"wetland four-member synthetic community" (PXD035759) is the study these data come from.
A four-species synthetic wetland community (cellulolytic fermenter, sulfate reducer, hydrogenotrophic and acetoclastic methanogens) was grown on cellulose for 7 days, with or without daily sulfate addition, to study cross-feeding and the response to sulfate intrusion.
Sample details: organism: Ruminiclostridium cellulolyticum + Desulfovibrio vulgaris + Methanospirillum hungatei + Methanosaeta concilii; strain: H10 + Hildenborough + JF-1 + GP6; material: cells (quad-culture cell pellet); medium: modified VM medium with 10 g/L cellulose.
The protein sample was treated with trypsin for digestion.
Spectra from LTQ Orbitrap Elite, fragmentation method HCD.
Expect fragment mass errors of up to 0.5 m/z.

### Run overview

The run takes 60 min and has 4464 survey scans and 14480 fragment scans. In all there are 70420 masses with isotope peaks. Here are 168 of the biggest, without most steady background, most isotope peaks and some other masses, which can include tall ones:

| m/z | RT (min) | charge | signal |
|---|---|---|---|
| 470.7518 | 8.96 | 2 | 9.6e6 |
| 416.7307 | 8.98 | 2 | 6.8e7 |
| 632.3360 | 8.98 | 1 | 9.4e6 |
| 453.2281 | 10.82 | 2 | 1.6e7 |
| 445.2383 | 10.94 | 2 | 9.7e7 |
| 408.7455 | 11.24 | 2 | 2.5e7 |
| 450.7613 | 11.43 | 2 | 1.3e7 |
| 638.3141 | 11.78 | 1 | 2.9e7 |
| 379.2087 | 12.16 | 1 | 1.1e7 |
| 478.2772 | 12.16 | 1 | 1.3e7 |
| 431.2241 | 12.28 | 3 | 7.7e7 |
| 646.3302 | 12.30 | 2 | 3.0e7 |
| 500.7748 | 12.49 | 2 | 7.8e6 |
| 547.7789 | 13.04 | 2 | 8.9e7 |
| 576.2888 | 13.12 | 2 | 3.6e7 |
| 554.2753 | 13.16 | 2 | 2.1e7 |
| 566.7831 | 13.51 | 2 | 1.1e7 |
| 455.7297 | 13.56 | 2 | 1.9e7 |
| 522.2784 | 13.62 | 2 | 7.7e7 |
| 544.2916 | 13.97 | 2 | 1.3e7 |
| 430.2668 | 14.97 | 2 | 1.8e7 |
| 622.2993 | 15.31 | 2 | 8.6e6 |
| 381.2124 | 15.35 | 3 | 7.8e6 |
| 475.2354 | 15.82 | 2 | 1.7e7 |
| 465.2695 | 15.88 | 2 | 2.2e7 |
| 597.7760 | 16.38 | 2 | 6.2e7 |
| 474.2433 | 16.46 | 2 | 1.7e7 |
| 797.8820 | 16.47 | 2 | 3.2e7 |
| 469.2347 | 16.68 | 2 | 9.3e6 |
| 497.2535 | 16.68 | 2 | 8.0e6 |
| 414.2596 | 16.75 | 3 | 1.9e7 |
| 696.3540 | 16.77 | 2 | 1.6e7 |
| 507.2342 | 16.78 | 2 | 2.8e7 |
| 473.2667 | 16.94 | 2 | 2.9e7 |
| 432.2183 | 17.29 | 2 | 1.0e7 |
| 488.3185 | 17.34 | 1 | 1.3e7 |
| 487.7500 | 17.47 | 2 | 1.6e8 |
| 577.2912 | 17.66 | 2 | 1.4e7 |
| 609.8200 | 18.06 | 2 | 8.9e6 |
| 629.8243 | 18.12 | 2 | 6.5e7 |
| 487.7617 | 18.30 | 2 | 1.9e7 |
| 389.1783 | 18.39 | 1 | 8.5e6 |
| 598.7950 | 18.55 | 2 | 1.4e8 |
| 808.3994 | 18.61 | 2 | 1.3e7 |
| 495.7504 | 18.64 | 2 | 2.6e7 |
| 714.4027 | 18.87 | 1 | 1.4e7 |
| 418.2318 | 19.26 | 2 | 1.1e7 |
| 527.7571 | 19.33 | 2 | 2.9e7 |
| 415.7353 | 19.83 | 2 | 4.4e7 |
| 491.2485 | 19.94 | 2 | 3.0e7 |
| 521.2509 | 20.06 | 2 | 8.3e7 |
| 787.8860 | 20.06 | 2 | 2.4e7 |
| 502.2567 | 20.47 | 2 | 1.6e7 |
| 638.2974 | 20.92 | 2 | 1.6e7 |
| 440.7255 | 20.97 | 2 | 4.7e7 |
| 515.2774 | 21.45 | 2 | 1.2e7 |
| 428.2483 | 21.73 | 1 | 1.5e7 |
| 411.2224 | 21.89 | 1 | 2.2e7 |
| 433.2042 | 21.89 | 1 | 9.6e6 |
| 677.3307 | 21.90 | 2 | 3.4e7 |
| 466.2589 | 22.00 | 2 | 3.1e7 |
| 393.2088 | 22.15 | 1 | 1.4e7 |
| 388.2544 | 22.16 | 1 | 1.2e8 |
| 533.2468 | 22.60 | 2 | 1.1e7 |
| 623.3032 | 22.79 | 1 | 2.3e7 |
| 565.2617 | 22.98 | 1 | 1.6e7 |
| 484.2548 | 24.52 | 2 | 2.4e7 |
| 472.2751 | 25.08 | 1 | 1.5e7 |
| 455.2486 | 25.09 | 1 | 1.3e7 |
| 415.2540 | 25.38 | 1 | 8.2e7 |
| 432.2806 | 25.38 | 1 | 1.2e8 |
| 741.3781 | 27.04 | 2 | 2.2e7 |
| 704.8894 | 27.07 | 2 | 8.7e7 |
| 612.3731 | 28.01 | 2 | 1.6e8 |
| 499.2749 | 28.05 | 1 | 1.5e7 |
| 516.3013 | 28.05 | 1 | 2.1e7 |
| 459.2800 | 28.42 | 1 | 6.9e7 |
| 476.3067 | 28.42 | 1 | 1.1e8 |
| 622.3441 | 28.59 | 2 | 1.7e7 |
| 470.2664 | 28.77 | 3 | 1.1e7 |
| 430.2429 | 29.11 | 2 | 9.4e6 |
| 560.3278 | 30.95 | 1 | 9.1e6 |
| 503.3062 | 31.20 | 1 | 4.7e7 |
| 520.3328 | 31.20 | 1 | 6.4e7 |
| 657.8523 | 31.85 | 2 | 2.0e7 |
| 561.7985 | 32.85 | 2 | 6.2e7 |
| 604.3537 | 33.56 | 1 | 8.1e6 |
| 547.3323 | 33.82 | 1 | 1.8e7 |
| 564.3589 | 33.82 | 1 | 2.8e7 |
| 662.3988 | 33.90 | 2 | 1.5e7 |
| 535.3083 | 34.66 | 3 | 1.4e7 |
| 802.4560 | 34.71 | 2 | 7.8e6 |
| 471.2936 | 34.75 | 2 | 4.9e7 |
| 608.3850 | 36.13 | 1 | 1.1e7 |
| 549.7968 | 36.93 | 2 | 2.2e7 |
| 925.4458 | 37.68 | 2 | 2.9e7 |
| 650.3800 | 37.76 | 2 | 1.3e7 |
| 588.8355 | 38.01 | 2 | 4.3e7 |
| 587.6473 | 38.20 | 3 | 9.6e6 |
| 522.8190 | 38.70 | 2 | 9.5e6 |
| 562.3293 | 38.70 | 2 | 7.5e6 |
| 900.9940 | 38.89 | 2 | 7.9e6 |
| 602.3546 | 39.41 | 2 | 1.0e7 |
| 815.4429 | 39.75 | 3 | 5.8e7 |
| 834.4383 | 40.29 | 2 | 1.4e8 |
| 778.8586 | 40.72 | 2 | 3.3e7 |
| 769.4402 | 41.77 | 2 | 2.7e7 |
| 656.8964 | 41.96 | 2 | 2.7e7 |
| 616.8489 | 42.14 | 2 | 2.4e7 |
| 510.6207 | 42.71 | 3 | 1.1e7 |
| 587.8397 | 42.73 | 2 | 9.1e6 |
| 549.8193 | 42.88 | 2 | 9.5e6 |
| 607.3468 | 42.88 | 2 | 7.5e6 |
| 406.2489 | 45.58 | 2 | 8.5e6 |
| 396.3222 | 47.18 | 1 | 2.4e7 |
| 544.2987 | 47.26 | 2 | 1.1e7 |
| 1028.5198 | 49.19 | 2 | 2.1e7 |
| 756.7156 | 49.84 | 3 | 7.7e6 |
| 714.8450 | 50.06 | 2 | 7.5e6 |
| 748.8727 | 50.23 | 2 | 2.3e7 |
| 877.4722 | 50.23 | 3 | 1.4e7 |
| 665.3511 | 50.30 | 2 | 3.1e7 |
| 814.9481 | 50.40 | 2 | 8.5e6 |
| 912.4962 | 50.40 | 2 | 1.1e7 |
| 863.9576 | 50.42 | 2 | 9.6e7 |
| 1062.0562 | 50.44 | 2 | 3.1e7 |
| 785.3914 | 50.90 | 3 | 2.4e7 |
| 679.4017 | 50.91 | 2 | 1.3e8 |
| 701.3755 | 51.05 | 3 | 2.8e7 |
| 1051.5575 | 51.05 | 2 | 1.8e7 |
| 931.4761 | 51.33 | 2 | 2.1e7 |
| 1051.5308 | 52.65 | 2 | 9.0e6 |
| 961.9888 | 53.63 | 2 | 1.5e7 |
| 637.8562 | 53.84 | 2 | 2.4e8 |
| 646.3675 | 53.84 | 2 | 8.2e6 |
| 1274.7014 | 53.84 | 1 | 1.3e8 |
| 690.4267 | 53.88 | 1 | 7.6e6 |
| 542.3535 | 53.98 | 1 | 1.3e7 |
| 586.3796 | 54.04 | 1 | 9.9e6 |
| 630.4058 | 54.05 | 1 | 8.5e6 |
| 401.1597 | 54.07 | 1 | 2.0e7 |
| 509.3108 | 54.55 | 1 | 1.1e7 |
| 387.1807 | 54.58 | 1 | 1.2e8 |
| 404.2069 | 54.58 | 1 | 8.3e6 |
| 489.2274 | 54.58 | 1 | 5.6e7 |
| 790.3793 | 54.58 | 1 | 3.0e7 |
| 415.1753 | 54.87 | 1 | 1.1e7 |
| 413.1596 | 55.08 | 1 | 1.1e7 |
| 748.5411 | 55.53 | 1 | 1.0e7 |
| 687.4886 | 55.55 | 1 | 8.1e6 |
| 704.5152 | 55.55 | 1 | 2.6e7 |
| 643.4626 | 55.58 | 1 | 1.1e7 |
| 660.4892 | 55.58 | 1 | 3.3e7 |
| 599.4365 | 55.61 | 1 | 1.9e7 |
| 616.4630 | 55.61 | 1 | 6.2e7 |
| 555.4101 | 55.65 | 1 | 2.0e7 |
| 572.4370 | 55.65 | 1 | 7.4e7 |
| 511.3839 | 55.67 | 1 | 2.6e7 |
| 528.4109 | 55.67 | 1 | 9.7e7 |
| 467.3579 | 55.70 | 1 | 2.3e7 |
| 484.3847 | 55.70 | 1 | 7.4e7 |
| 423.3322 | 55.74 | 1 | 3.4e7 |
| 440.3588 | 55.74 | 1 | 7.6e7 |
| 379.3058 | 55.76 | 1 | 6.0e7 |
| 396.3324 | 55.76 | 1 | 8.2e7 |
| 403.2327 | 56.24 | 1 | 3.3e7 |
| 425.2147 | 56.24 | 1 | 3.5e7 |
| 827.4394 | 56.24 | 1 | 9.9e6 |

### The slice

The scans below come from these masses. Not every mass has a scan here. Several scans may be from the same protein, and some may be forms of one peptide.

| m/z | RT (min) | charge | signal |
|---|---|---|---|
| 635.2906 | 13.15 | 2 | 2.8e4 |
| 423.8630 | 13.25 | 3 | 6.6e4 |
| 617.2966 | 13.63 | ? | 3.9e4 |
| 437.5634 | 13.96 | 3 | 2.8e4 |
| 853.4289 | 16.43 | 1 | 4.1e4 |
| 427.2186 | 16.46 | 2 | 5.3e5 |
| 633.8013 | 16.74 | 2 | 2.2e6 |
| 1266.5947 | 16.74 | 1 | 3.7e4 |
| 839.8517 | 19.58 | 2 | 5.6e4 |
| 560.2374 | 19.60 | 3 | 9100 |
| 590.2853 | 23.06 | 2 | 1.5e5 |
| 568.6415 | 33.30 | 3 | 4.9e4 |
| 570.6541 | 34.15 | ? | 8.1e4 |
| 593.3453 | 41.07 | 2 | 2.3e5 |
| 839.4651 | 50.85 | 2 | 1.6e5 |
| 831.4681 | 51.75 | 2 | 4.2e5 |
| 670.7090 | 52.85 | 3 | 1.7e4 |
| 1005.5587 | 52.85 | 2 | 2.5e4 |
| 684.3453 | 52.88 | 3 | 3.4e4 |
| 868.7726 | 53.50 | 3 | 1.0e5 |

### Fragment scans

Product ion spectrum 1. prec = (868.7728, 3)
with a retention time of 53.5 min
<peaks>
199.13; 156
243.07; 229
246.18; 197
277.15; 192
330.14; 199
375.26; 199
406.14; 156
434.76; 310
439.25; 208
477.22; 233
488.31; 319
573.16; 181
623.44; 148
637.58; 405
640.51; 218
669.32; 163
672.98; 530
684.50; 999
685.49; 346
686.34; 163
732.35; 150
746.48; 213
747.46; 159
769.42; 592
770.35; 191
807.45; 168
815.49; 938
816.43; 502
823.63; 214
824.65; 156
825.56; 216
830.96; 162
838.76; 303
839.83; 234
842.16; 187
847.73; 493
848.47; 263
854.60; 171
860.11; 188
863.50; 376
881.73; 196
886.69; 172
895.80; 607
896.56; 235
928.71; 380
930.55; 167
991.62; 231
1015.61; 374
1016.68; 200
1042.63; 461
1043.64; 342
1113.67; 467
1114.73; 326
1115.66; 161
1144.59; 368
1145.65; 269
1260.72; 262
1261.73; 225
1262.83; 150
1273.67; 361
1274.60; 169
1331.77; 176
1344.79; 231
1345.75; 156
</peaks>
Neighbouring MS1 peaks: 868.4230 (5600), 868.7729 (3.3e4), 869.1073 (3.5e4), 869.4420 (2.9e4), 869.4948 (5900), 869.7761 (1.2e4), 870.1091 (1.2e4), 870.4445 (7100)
Peptide candidates:
#1 TGRDPLEVFEEAM[+15.9949]ANIMPVLEVK 99%
Fragment matches: y2 (246.18); y3 (375.26); b8++ (434.76); y4 (488.31); b10++ (573.16); b6-NH3 (623.44); b11++ (637.58); b6 (640.51); b12++ (672.98); y6 (684.50); y6 isotope (685.49); b13++ (746.48); b7 (769.42); b7 isotope (770.35); y7 (815.49); y7 isotope (816.43); b15++ (838.76); y15-H2O++ (860.11); b16-H2O++ (886.69); b16++ (895.80); y8 (928.71); b9 (1015.61); b9 isotope (1016.68); y9 (1042.63); y9 isotope (1043.64); y10 (1113.67); y10 isotope (1114.73); b10 (1144.59); y11 (1260.72); y11 isotope (1261.73); b11 (1273.67); b11 isotope (1274.60); y12 (1331.77); b12 (1344.79); b12 isotope (1345.75)

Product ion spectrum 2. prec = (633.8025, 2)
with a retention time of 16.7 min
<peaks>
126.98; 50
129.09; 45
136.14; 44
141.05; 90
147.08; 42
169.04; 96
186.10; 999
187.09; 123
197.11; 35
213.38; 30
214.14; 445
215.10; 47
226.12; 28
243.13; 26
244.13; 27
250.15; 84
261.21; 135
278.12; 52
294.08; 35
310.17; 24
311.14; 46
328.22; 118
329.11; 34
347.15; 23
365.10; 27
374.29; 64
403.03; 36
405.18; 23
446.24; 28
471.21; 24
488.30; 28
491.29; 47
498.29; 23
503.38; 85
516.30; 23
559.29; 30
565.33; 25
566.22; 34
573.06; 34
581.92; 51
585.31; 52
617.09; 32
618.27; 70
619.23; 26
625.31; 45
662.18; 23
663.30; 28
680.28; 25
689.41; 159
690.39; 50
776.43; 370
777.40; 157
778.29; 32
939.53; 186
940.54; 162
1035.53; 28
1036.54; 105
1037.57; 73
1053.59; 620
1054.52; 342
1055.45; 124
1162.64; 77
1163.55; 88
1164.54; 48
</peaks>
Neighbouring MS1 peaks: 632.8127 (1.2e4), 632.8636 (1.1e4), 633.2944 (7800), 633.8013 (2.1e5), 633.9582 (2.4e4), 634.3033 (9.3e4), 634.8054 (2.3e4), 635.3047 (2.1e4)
Peptide candidates:
#1 NVNYSADEINK 99%
Fragment matches: y1-H2O (129.09); imm(Y) (136.14); y1 (147.08); a2 (186.10); b2-NH3 (197.11); b2 (214.14); y2-H2O (243.13); y2-NH3 (244.13); y2 (261.21); b3-H2O (310.17); b3-NH3 (311.14); b3 (328.22); y3 (374.29); b4 (491.29); y4 (503.38); y5 (618.27); y5 isotope (619.23); y6 (689.41); y6 isotope (690.39); y7 (776.43); y7 isotope (777.40); y8 (939.53); y9-H2O (1035.53); y9-NH3 (1036.54); y9-NH3 isotope (1037.57); y9 (1053.59); y9 isotope (1054.52)

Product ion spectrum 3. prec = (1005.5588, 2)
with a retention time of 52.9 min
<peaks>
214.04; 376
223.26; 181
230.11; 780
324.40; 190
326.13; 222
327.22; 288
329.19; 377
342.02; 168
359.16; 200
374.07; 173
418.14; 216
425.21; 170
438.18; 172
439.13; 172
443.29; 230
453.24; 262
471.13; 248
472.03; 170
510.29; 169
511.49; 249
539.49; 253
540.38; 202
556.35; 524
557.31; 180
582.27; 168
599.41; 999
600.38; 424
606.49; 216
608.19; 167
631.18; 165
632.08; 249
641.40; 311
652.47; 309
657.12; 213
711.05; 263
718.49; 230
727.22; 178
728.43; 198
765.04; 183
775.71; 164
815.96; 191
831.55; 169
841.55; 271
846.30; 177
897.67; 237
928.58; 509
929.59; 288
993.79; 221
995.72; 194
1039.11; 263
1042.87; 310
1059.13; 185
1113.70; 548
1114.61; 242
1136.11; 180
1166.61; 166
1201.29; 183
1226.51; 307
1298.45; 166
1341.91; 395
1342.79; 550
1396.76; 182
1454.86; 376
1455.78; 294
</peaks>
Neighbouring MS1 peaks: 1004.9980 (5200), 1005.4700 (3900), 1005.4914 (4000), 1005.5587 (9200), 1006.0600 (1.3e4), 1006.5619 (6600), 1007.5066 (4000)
Peptide candidates:
#1 TQVNLIDIANSIEPLLEK 99%
Fragment matches: b2 (230.11); b3 (329.19); b4-H2O (425.21); b4 (443.29); b5 (556.35); b5 isotope (557.31); y5 (599.41); y5 isotope (600.38); a6 (641.40); b6-NH3 (652.47); y6 (728.43); y7 (841.55); b8 (897.67); y8 (928.58); y8 isotope (929.59); y9 (1042.87); y10 (1113.70); y10 isotope (1114.61); y12 (1341.91); y13 (1454.86); y13 isotope (1455.78)

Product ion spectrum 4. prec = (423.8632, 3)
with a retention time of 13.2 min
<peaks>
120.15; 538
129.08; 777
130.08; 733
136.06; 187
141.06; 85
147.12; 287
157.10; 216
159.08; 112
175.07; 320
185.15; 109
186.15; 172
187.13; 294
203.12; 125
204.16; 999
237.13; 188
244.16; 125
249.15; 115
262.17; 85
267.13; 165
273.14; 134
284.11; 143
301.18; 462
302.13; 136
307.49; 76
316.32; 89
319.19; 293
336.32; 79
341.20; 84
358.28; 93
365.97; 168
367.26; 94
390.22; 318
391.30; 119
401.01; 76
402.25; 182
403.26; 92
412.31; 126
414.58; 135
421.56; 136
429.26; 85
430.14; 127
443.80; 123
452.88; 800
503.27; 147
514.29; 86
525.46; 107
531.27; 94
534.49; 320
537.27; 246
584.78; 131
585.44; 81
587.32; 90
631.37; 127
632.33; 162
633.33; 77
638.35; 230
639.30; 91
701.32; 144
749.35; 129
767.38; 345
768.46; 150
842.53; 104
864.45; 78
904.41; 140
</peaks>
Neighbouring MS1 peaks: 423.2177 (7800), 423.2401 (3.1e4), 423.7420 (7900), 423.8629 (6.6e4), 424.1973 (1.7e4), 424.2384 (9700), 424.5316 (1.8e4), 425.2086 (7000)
Peptide candidates:
#1 TTYHETFADGK 99%
Fragment matches: imm(F) (120.15); y1-H2O (129.08); imm(Y) (136.06); y1 (147.12); a2 (175.07); b2-H2O (185.15); y2-H2O or b2-NH3 (186.15); y2-NH3 (187.13); b2 (203.12); y2 (204.16); y3-H2O (301.18); b5-H2O++ (307.49); y3 (319.19); b6-H2O++ (358.28); b6++ (367.26); y4 (390.22); y4 isotope (391.30); y8++ (452.88); b4 (503.27); y9++ (534.49); y5 (537.27); y10++ (584.78); b5 (632.33); b5 isotope (633.33); y6 (638.35); y6 isotope (639.30); y7 (767.38); y7 isotope (768.46); y8 (904.41)

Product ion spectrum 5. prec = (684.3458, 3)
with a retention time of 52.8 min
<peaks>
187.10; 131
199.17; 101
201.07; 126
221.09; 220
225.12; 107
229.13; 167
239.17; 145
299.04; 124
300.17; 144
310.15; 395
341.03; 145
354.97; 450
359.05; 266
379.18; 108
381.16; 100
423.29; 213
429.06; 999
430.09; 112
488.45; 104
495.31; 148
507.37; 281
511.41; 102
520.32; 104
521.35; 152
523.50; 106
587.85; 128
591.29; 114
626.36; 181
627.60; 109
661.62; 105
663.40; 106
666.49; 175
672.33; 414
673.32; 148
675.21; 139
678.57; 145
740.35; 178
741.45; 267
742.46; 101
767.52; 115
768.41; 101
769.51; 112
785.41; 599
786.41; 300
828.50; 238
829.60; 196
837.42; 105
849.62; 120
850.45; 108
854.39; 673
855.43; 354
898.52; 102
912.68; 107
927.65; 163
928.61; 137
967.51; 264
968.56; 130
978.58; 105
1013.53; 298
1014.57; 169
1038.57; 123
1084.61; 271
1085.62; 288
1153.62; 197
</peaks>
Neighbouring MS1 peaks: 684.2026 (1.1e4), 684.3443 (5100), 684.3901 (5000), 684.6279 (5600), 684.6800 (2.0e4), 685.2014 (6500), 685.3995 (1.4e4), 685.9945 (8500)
Peptide candidates:
#1 ERLSGEILDAINNMGGAYK 99%
Fragment matches: y2 (310.15); y3 (381.16); y5 (495.31); b9++ (507.37); y6 (626.36); b6 (672.33); b6 isotope (673.32); prec-H2O+++ (678.57); y7 (740.35); b7 (785.41); b7 isotope (786.41); y8 (854.39); y8 isotope (855.43); b8 (898.52); y9 (967.51); y9 isotope (968.56); b9 (1013.53); b9 isotope (1014.57); y10 (1038.57); b10 (1084.61); y11 (1153.62)

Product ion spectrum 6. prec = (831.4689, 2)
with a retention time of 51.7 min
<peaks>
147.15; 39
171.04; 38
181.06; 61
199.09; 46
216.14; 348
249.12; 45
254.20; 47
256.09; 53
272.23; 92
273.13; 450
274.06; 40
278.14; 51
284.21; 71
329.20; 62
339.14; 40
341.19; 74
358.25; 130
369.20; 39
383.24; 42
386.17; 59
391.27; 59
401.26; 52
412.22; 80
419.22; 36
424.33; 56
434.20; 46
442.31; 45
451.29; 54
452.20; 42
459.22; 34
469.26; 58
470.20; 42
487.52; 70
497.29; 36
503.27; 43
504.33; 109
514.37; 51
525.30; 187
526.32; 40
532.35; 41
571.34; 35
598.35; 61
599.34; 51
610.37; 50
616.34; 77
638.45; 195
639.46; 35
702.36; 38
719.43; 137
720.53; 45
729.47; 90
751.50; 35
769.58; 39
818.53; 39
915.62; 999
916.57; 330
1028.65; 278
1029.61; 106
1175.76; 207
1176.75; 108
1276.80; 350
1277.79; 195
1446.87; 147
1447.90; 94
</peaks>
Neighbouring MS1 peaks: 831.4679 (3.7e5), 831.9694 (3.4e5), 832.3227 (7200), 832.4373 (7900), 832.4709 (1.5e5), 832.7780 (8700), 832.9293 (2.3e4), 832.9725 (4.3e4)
Peptide candidates:
#1 SQGLTFLPVSQLIMK 99%
Fragment matches: y1 (147.15); b2-NH3 (199.09); b2 (216.14); b3-NH3 (256.09); b3 (273.13); y2 (278.14); a4 (358.25); b4-NH3 (369.20); b4 (386.17); y3 (391.27); a5 (459.22); b5-H2O (469.26); y4 (504.33); b6-H2O (616.34); y6-NH3 (702.36); y6 (719.43); y6 isotope (720.53); b7-H2O (729.47); y7 (818.53); y8 (915.62); y8 isotope (916.57); y9 (1028.65); y9 isotope (1029.61); y10 (1175.76); y10 isotope (1176.75); y11 (1276.80); y11 isotope (1277.79); y13 (1446.87); y13 isotope (1447.90)

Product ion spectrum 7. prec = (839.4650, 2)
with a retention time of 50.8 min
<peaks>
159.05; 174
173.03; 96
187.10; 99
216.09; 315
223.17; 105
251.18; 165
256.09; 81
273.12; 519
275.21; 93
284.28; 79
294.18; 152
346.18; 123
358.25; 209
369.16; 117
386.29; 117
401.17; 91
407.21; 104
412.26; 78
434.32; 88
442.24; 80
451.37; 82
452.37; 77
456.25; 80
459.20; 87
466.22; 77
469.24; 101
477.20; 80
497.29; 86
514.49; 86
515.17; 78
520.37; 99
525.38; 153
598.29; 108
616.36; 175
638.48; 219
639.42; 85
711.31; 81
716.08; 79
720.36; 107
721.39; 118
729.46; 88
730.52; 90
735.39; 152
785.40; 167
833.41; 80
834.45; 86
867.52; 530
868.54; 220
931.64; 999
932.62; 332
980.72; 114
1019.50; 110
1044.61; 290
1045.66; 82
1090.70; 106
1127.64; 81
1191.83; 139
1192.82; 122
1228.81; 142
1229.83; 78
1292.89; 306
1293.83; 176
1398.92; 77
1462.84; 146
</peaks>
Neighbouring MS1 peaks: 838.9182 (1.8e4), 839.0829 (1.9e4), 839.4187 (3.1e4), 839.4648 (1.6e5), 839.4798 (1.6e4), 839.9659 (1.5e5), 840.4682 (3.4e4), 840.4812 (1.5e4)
Against scan 6, the neutral mass is about 15.99 Da heavier. Shared peaks include scan 6's b2, b3 and b4. Moved by the same mass: that scan's y2 to 294.18, y3 to 407.21, y4 to 520.37, y6 to 735.39, y7 to 834.45.
Peptide candidates:
#1 SQGLTFLPVSQLIM[+15.9949]K 99%
Fragment matches: b2 (216.09); b3-NH3 (256.09); b3 (273.12); y2 (294.18); a4 (358.25); b4-NH3 (369.16); b4 (386.29); y3 (407.21); a5 (459.20); y8++ (466.22); b5-H2O (469.24); y4 (520.37); b6-H2O (616.36); b7-H2O (729.46); y6 (735.39); y7 (834.45); y8 (931.64); y8 isotope (932.62); y9 (1044.61); y9 isotope (1045.66); y10 (1191.83); y10 isotope (1192.82); y11 (1292.89); y11 isotope (1293.83); y13 (1462.84)

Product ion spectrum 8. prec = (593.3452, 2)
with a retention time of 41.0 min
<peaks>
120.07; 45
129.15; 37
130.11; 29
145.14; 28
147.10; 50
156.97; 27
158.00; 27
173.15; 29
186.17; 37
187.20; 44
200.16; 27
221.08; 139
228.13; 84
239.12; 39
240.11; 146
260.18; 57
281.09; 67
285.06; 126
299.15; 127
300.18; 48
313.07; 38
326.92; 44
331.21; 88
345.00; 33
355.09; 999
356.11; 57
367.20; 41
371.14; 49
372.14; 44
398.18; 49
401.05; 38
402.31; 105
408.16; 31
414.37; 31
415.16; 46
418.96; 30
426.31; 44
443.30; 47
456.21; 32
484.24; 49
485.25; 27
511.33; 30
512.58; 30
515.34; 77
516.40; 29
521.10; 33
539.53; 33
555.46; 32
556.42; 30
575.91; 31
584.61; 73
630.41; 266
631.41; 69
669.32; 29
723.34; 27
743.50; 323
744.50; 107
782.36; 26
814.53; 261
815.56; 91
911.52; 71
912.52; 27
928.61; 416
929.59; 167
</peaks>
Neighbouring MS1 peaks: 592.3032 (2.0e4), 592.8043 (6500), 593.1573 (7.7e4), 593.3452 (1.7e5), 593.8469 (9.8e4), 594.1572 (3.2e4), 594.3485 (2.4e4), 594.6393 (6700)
Peptide candidates:
#1 KVVEVDLQQK 80%
#2 KQDIVLDNLK 10%
Another sequence also explains some of the peaks.
Fragment matches for the first candidate: y1-H2O (129.15); y1 (147.10); a2 (200.16); b2 (228.13); a3 (299.15); b4 (456.21); b5 (555.46); b8 (911.52); b8 isotope (912.52)

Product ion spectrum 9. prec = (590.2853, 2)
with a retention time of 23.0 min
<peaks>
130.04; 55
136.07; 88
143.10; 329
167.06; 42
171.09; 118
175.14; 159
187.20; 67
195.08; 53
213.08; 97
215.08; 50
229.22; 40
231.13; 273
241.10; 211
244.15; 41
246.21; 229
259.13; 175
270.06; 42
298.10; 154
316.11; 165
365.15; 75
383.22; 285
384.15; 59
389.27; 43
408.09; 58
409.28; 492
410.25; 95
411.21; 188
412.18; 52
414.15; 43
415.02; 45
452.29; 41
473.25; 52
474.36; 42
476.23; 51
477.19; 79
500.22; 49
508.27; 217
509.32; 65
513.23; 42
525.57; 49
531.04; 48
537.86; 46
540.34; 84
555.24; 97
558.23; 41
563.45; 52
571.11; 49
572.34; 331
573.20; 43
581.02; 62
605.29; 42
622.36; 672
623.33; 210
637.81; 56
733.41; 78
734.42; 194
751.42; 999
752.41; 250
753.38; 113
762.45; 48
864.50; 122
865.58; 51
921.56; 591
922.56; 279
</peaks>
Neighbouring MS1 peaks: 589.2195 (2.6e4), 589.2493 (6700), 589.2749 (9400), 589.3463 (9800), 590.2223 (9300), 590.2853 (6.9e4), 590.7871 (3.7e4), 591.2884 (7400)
Peptide candidates:
#1 EEGLENVYAR 99%
Fragment matches: imm(Y) (136.07); y1 (175.14); y2-NH3 (229.22); a2 (231.13); b2-H2O (241.10); y2 (246.21); b2 (259.13); b3-H2O (298.10); b3 (316.11); y3 (409.28); y3 isotope (410.25); b4-H2O (411.21); y4 (508.27); y4 isotope (509.32); b5-H2O (540.34); b5 (558.23); y5-NH3 (605.29); y5 (622.36); y5 isotope (623.33); y6-H2O (733.41); y6-NH3 (734.42); y6 (751.42); y6 isotope (752.41); y7 (864.50); y7 isotope (865.58); y8 (921.56); y8 isotope (922.56)

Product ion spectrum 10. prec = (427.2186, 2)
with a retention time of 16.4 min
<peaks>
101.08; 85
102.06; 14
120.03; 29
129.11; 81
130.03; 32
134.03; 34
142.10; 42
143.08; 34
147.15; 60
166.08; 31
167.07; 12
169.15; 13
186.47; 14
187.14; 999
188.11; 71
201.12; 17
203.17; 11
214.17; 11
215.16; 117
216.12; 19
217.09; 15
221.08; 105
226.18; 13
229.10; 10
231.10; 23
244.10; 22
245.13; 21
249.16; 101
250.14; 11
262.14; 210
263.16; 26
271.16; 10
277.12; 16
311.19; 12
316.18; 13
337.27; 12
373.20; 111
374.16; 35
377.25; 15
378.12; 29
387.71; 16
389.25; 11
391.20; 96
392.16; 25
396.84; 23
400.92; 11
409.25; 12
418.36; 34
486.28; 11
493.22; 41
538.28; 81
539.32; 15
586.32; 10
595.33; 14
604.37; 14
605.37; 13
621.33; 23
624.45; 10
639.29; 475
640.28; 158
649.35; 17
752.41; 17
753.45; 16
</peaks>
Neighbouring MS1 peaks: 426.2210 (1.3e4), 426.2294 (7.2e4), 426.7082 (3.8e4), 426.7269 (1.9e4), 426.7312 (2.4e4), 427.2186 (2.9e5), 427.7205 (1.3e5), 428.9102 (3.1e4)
Peptide candidates:
#1 TITFEDK 95%
Fragment matches: imm(F) (120.03); y1-H2O (129.11); y1 (147.15); a2 (187.14); b2 (215.16); y2-H2O (244.10); y2 (262.14); y3-H2O (373.20); y3 (391.20); y3 isotope (392.16); prec-H2O++ (418.36); y4 (538.28); y4 isotope (539.32); y5-H2O (621.33); y5 (639.29); y5 isotope (640.28)

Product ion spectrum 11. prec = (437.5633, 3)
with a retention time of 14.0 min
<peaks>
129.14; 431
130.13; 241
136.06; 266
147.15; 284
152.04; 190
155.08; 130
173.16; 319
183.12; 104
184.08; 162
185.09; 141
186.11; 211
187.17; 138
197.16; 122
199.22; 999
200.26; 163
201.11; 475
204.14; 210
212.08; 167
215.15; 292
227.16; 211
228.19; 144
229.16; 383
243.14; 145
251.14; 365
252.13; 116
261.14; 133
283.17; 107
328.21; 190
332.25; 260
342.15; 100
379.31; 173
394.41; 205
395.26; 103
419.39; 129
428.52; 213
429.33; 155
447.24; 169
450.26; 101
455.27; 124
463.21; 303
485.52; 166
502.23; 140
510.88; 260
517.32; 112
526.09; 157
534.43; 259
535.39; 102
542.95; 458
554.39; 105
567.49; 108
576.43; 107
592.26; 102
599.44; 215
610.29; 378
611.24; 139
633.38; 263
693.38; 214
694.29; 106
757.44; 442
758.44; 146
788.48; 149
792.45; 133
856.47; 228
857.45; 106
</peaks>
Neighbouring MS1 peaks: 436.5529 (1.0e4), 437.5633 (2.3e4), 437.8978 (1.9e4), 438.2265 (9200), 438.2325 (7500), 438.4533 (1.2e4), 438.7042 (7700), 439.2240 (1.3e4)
Peptide candidates:
#1 LINNVM[+15.9949]YDGKK 99%
Fragment matches: y1-H2O (129.14); imm(Y) (136.06); y1 (147.15); a2 (199.22); b2 (227.16); y3 (332.25); y6++ (379.31); y4 (447.24); b4 (455.27); y9++ (542.95); b5 (554.39); y10++ (599.44); y5 (610.29); y5 isotope (611.24); y6 (757.44); y6 isotope (758.44); y7 (856.47); y7 isotope (857.45)

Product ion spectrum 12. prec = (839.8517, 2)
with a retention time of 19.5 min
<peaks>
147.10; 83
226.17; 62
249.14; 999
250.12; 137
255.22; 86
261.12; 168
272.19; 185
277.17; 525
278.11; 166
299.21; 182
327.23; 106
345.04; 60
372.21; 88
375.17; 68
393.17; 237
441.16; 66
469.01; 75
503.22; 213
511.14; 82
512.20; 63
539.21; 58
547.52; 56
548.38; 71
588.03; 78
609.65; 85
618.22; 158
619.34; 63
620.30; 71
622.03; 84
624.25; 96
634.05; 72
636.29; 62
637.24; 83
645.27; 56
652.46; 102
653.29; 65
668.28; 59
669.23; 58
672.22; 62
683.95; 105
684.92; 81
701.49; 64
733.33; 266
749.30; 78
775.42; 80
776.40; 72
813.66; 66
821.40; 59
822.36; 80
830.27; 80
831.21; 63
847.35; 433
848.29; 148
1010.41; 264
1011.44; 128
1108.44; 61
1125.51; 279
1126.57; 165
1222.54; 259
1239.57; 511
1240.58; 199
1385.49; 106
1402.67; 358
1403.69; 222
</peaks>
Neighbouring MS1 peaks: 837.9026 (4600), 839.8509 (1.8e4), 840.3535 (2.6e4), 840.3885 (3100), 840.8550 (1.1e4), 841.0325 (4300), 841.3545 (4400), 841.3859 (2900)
Peptide candidates:
#1 LYYNDYNDDNQNK 99%
Fragment matches: y1 (147.10); a2 (249.14); y2 (261.12); b2 (277.17); y3-NH3 (372.21); y4 (503.22); y5 (618.22); y5 isotope (619.34); y10++ (620.30); y6 (733.33); y7 (847.35); y7 isotope (848.29); y8 (1010.41); y8 isotope (1011.44); y9-NH3 (1108.44); y9 (1125.51); y9 isotope (1126.57); y10-NH3 (1222.54); y10 (1239.57); y10 isotope (1240.58); y11-NH3 (1385.49); y11 (1402.67); y11 isotope (1403.69)

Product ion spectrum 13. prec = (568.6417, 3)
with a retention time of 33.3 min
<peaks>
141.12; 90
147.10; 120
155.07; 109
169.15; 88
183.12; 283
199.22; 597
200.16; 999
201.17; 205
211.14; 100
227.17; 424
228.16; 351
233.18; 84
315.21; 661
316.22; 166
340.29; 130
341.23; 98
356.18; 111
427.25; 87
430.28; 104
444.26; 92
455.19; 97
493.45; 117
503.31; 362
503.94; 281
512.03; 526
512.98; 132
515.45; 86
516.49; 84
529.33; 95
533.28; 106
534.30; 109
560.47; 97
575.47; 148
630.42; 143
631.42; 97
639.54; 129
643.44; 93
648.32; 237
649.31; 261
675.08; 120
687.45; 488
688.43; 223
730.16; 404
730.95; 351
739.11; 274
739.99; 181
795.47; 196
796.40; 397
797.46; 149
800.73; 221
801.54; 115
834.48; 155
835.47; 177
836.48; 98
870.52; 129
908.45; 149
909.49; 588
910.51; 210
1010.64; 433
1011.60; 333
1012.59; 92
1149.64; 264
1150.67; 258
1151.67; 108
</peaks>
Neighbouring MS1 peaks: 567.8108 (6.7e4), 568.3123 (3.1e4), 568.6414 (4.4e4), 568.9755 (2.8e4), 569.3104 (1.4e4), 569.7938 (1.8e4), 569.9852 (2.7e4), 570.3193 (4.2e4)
Peptide candidates:
#1 NLQAKPAFFGTVDPAK 99%
Fragment matches: y1 (147.10); a2 or y2-H2O (200.16); b2-NH3 (211.14); y3 (315.21); b3 (356.18); b4 (427.25); y4 (430.28); y5 (529.33); y11++ (575.47); y6 (630.42); y12++ (639.54); y13++ (675.08); y7 (687.45); y7 isotope (688.43); y14++ (739.11); y15++ (795.47); y8 (834.48); b8 (870.52); y11 (1149.64)

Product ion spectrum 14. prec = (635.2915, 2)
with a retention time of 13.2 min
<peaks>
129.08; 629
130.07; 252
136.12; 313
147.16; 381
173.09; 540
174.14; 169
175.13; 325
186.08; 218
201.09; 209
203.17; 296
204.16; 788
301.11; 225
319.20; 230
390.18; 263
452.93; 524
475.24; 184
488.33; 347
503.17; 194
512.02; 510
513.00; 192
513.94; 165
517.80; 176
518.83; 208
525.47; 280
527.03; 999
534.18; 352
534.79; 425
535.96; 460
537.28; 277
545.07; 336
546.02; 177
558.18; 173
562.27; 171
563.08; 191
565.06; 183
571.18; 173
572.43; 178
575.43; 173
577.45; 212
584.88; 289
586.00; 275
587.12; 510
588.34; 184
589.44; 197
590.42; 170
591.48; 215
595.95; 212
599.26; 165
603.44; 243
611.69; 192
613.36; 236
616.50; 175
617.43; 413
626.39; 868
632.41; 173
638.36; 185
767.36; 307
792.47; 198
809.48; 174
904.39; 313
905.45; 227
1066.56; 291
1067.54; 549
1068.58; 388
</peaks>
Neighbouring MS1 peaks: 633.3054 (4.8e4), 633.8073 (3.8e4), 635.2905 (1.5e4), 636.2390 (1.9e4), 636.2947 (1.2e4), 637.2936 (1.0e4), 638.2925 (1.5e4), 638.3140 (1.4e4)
Same neutral mass as scan 4, at another charge and at about the same time. The peaks in common include that scan's y3, y4, y5, y6, y7, y8, y8++ and y10++.
Peptide candidates:
#1 TTYHETFADGK 99%
Fragment matches: y1-H2O (129.08); imm(Y) (136.12); y1 (147.16); a2 (175.13); y2-H2O or b2-NH3 (186.08); b2 (203.17); y2 (204.16); y3 (319.20); y4 (390.18); y8++ (452.93); a4 (475.24); b4 (503.17); y9++ or b9++ (534.18); y5 (537.28); y10++ (584.88); prec-H2O++ (626.39); b5 (632.41); y6 (638.36); y7 (767.36); y8 (904.39); y8 isotope (905.45); b9 (1066.56); y9 (1067.54); y9 isotope (1068.58)

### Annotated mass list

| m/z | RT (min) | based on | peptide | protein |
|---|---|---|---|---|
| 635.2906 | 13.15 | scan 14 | TTYHETFADGK | Beta-xylanase (B8I5C0) |
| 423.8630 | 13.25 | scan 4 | TTYHETFADGK | Beta-xylanase (B8I5C0) |
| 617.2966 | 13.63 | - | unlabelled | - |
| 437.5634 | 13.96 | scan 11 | LINNVM[+15.9949]YDGKK | rpsG |
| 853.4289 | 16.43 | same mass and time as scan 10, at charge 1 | TITFEDK | Beta-xylanase (B8I5C0) |
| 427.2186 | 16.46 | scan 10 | TITFEDK | Beta-xylanase (B8I5C0) |
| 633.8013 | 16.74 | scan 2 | NVNYSADEINK | Beta-xylanase (B8I5C0) |
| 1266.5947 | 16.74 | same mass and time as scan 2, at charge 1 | NVNYSADEINK | Beta-xylanase (B8I5C0) |
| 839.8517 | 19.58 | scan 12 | LYYNDYNDDNQNK | Beta-xylanase (B8I5C0) |
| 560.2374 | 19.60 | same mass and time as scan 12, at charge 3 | LYYNDYNDDNQNK | Beta-xylanase (B8I5C0) |
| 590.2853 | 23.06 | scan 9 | EEGLENVYAR | Tritium exchange subunit (B8I045) |
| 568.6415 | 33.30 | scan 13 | NLQAKPAFFGTVDPAK | Beta-xylanase (B8I5C0) |
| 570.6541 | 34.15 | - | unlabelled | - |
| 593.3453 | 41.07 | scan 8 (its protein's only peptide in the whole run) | KVVEVDLQQK (uncertain) | hppA, if the peptide is right (rests on one peptide) |
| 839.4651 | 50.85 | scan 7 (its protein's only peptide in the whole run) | SQGLTFLPVSQLIM[+15.9949]K | Polysaccharide deacetylase (B8I724) (rests on one peptide) |
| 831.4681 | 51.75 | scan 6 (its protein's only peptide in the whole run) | SQGLTFLPVSQLIMK | Polysaccharide deacetylase (B8I724) (rests on one peptide) |
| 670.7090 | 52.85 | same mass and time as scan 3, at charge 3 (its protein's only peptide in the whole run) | TQVNLIDIANSIEPLLEK | ispG (rests on one peptide) |
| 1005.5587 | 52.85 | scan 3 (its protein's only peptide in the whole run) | TQVNLIDIANSIEPLLEK | ispG (rests on one peptide) |
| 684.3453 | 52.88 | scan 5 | ERLSGEILDAINNMGGAYK | rpsG |
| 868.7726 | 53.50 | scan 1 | TGRDPLEVFEEAM[+15.9949]ANIMPVLEVK | rpsG |

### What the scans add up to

- Scans 1, 5 and 11: 3 peptides of Small ribosomal subunit protein uS7 (rpsG, B8I5N6). These scans cover residues 26-36, 54-76 and 118-136 of its 156 residues.
- Scans 2, 4, 10, 12, 13 and 14: 5 peptides of Beta-xylanase (Ccel_2320, B8I5C0). These scans cover residues 33-43, 198-204, 543-555, 679-694 and 983-993 of its 1050 residues.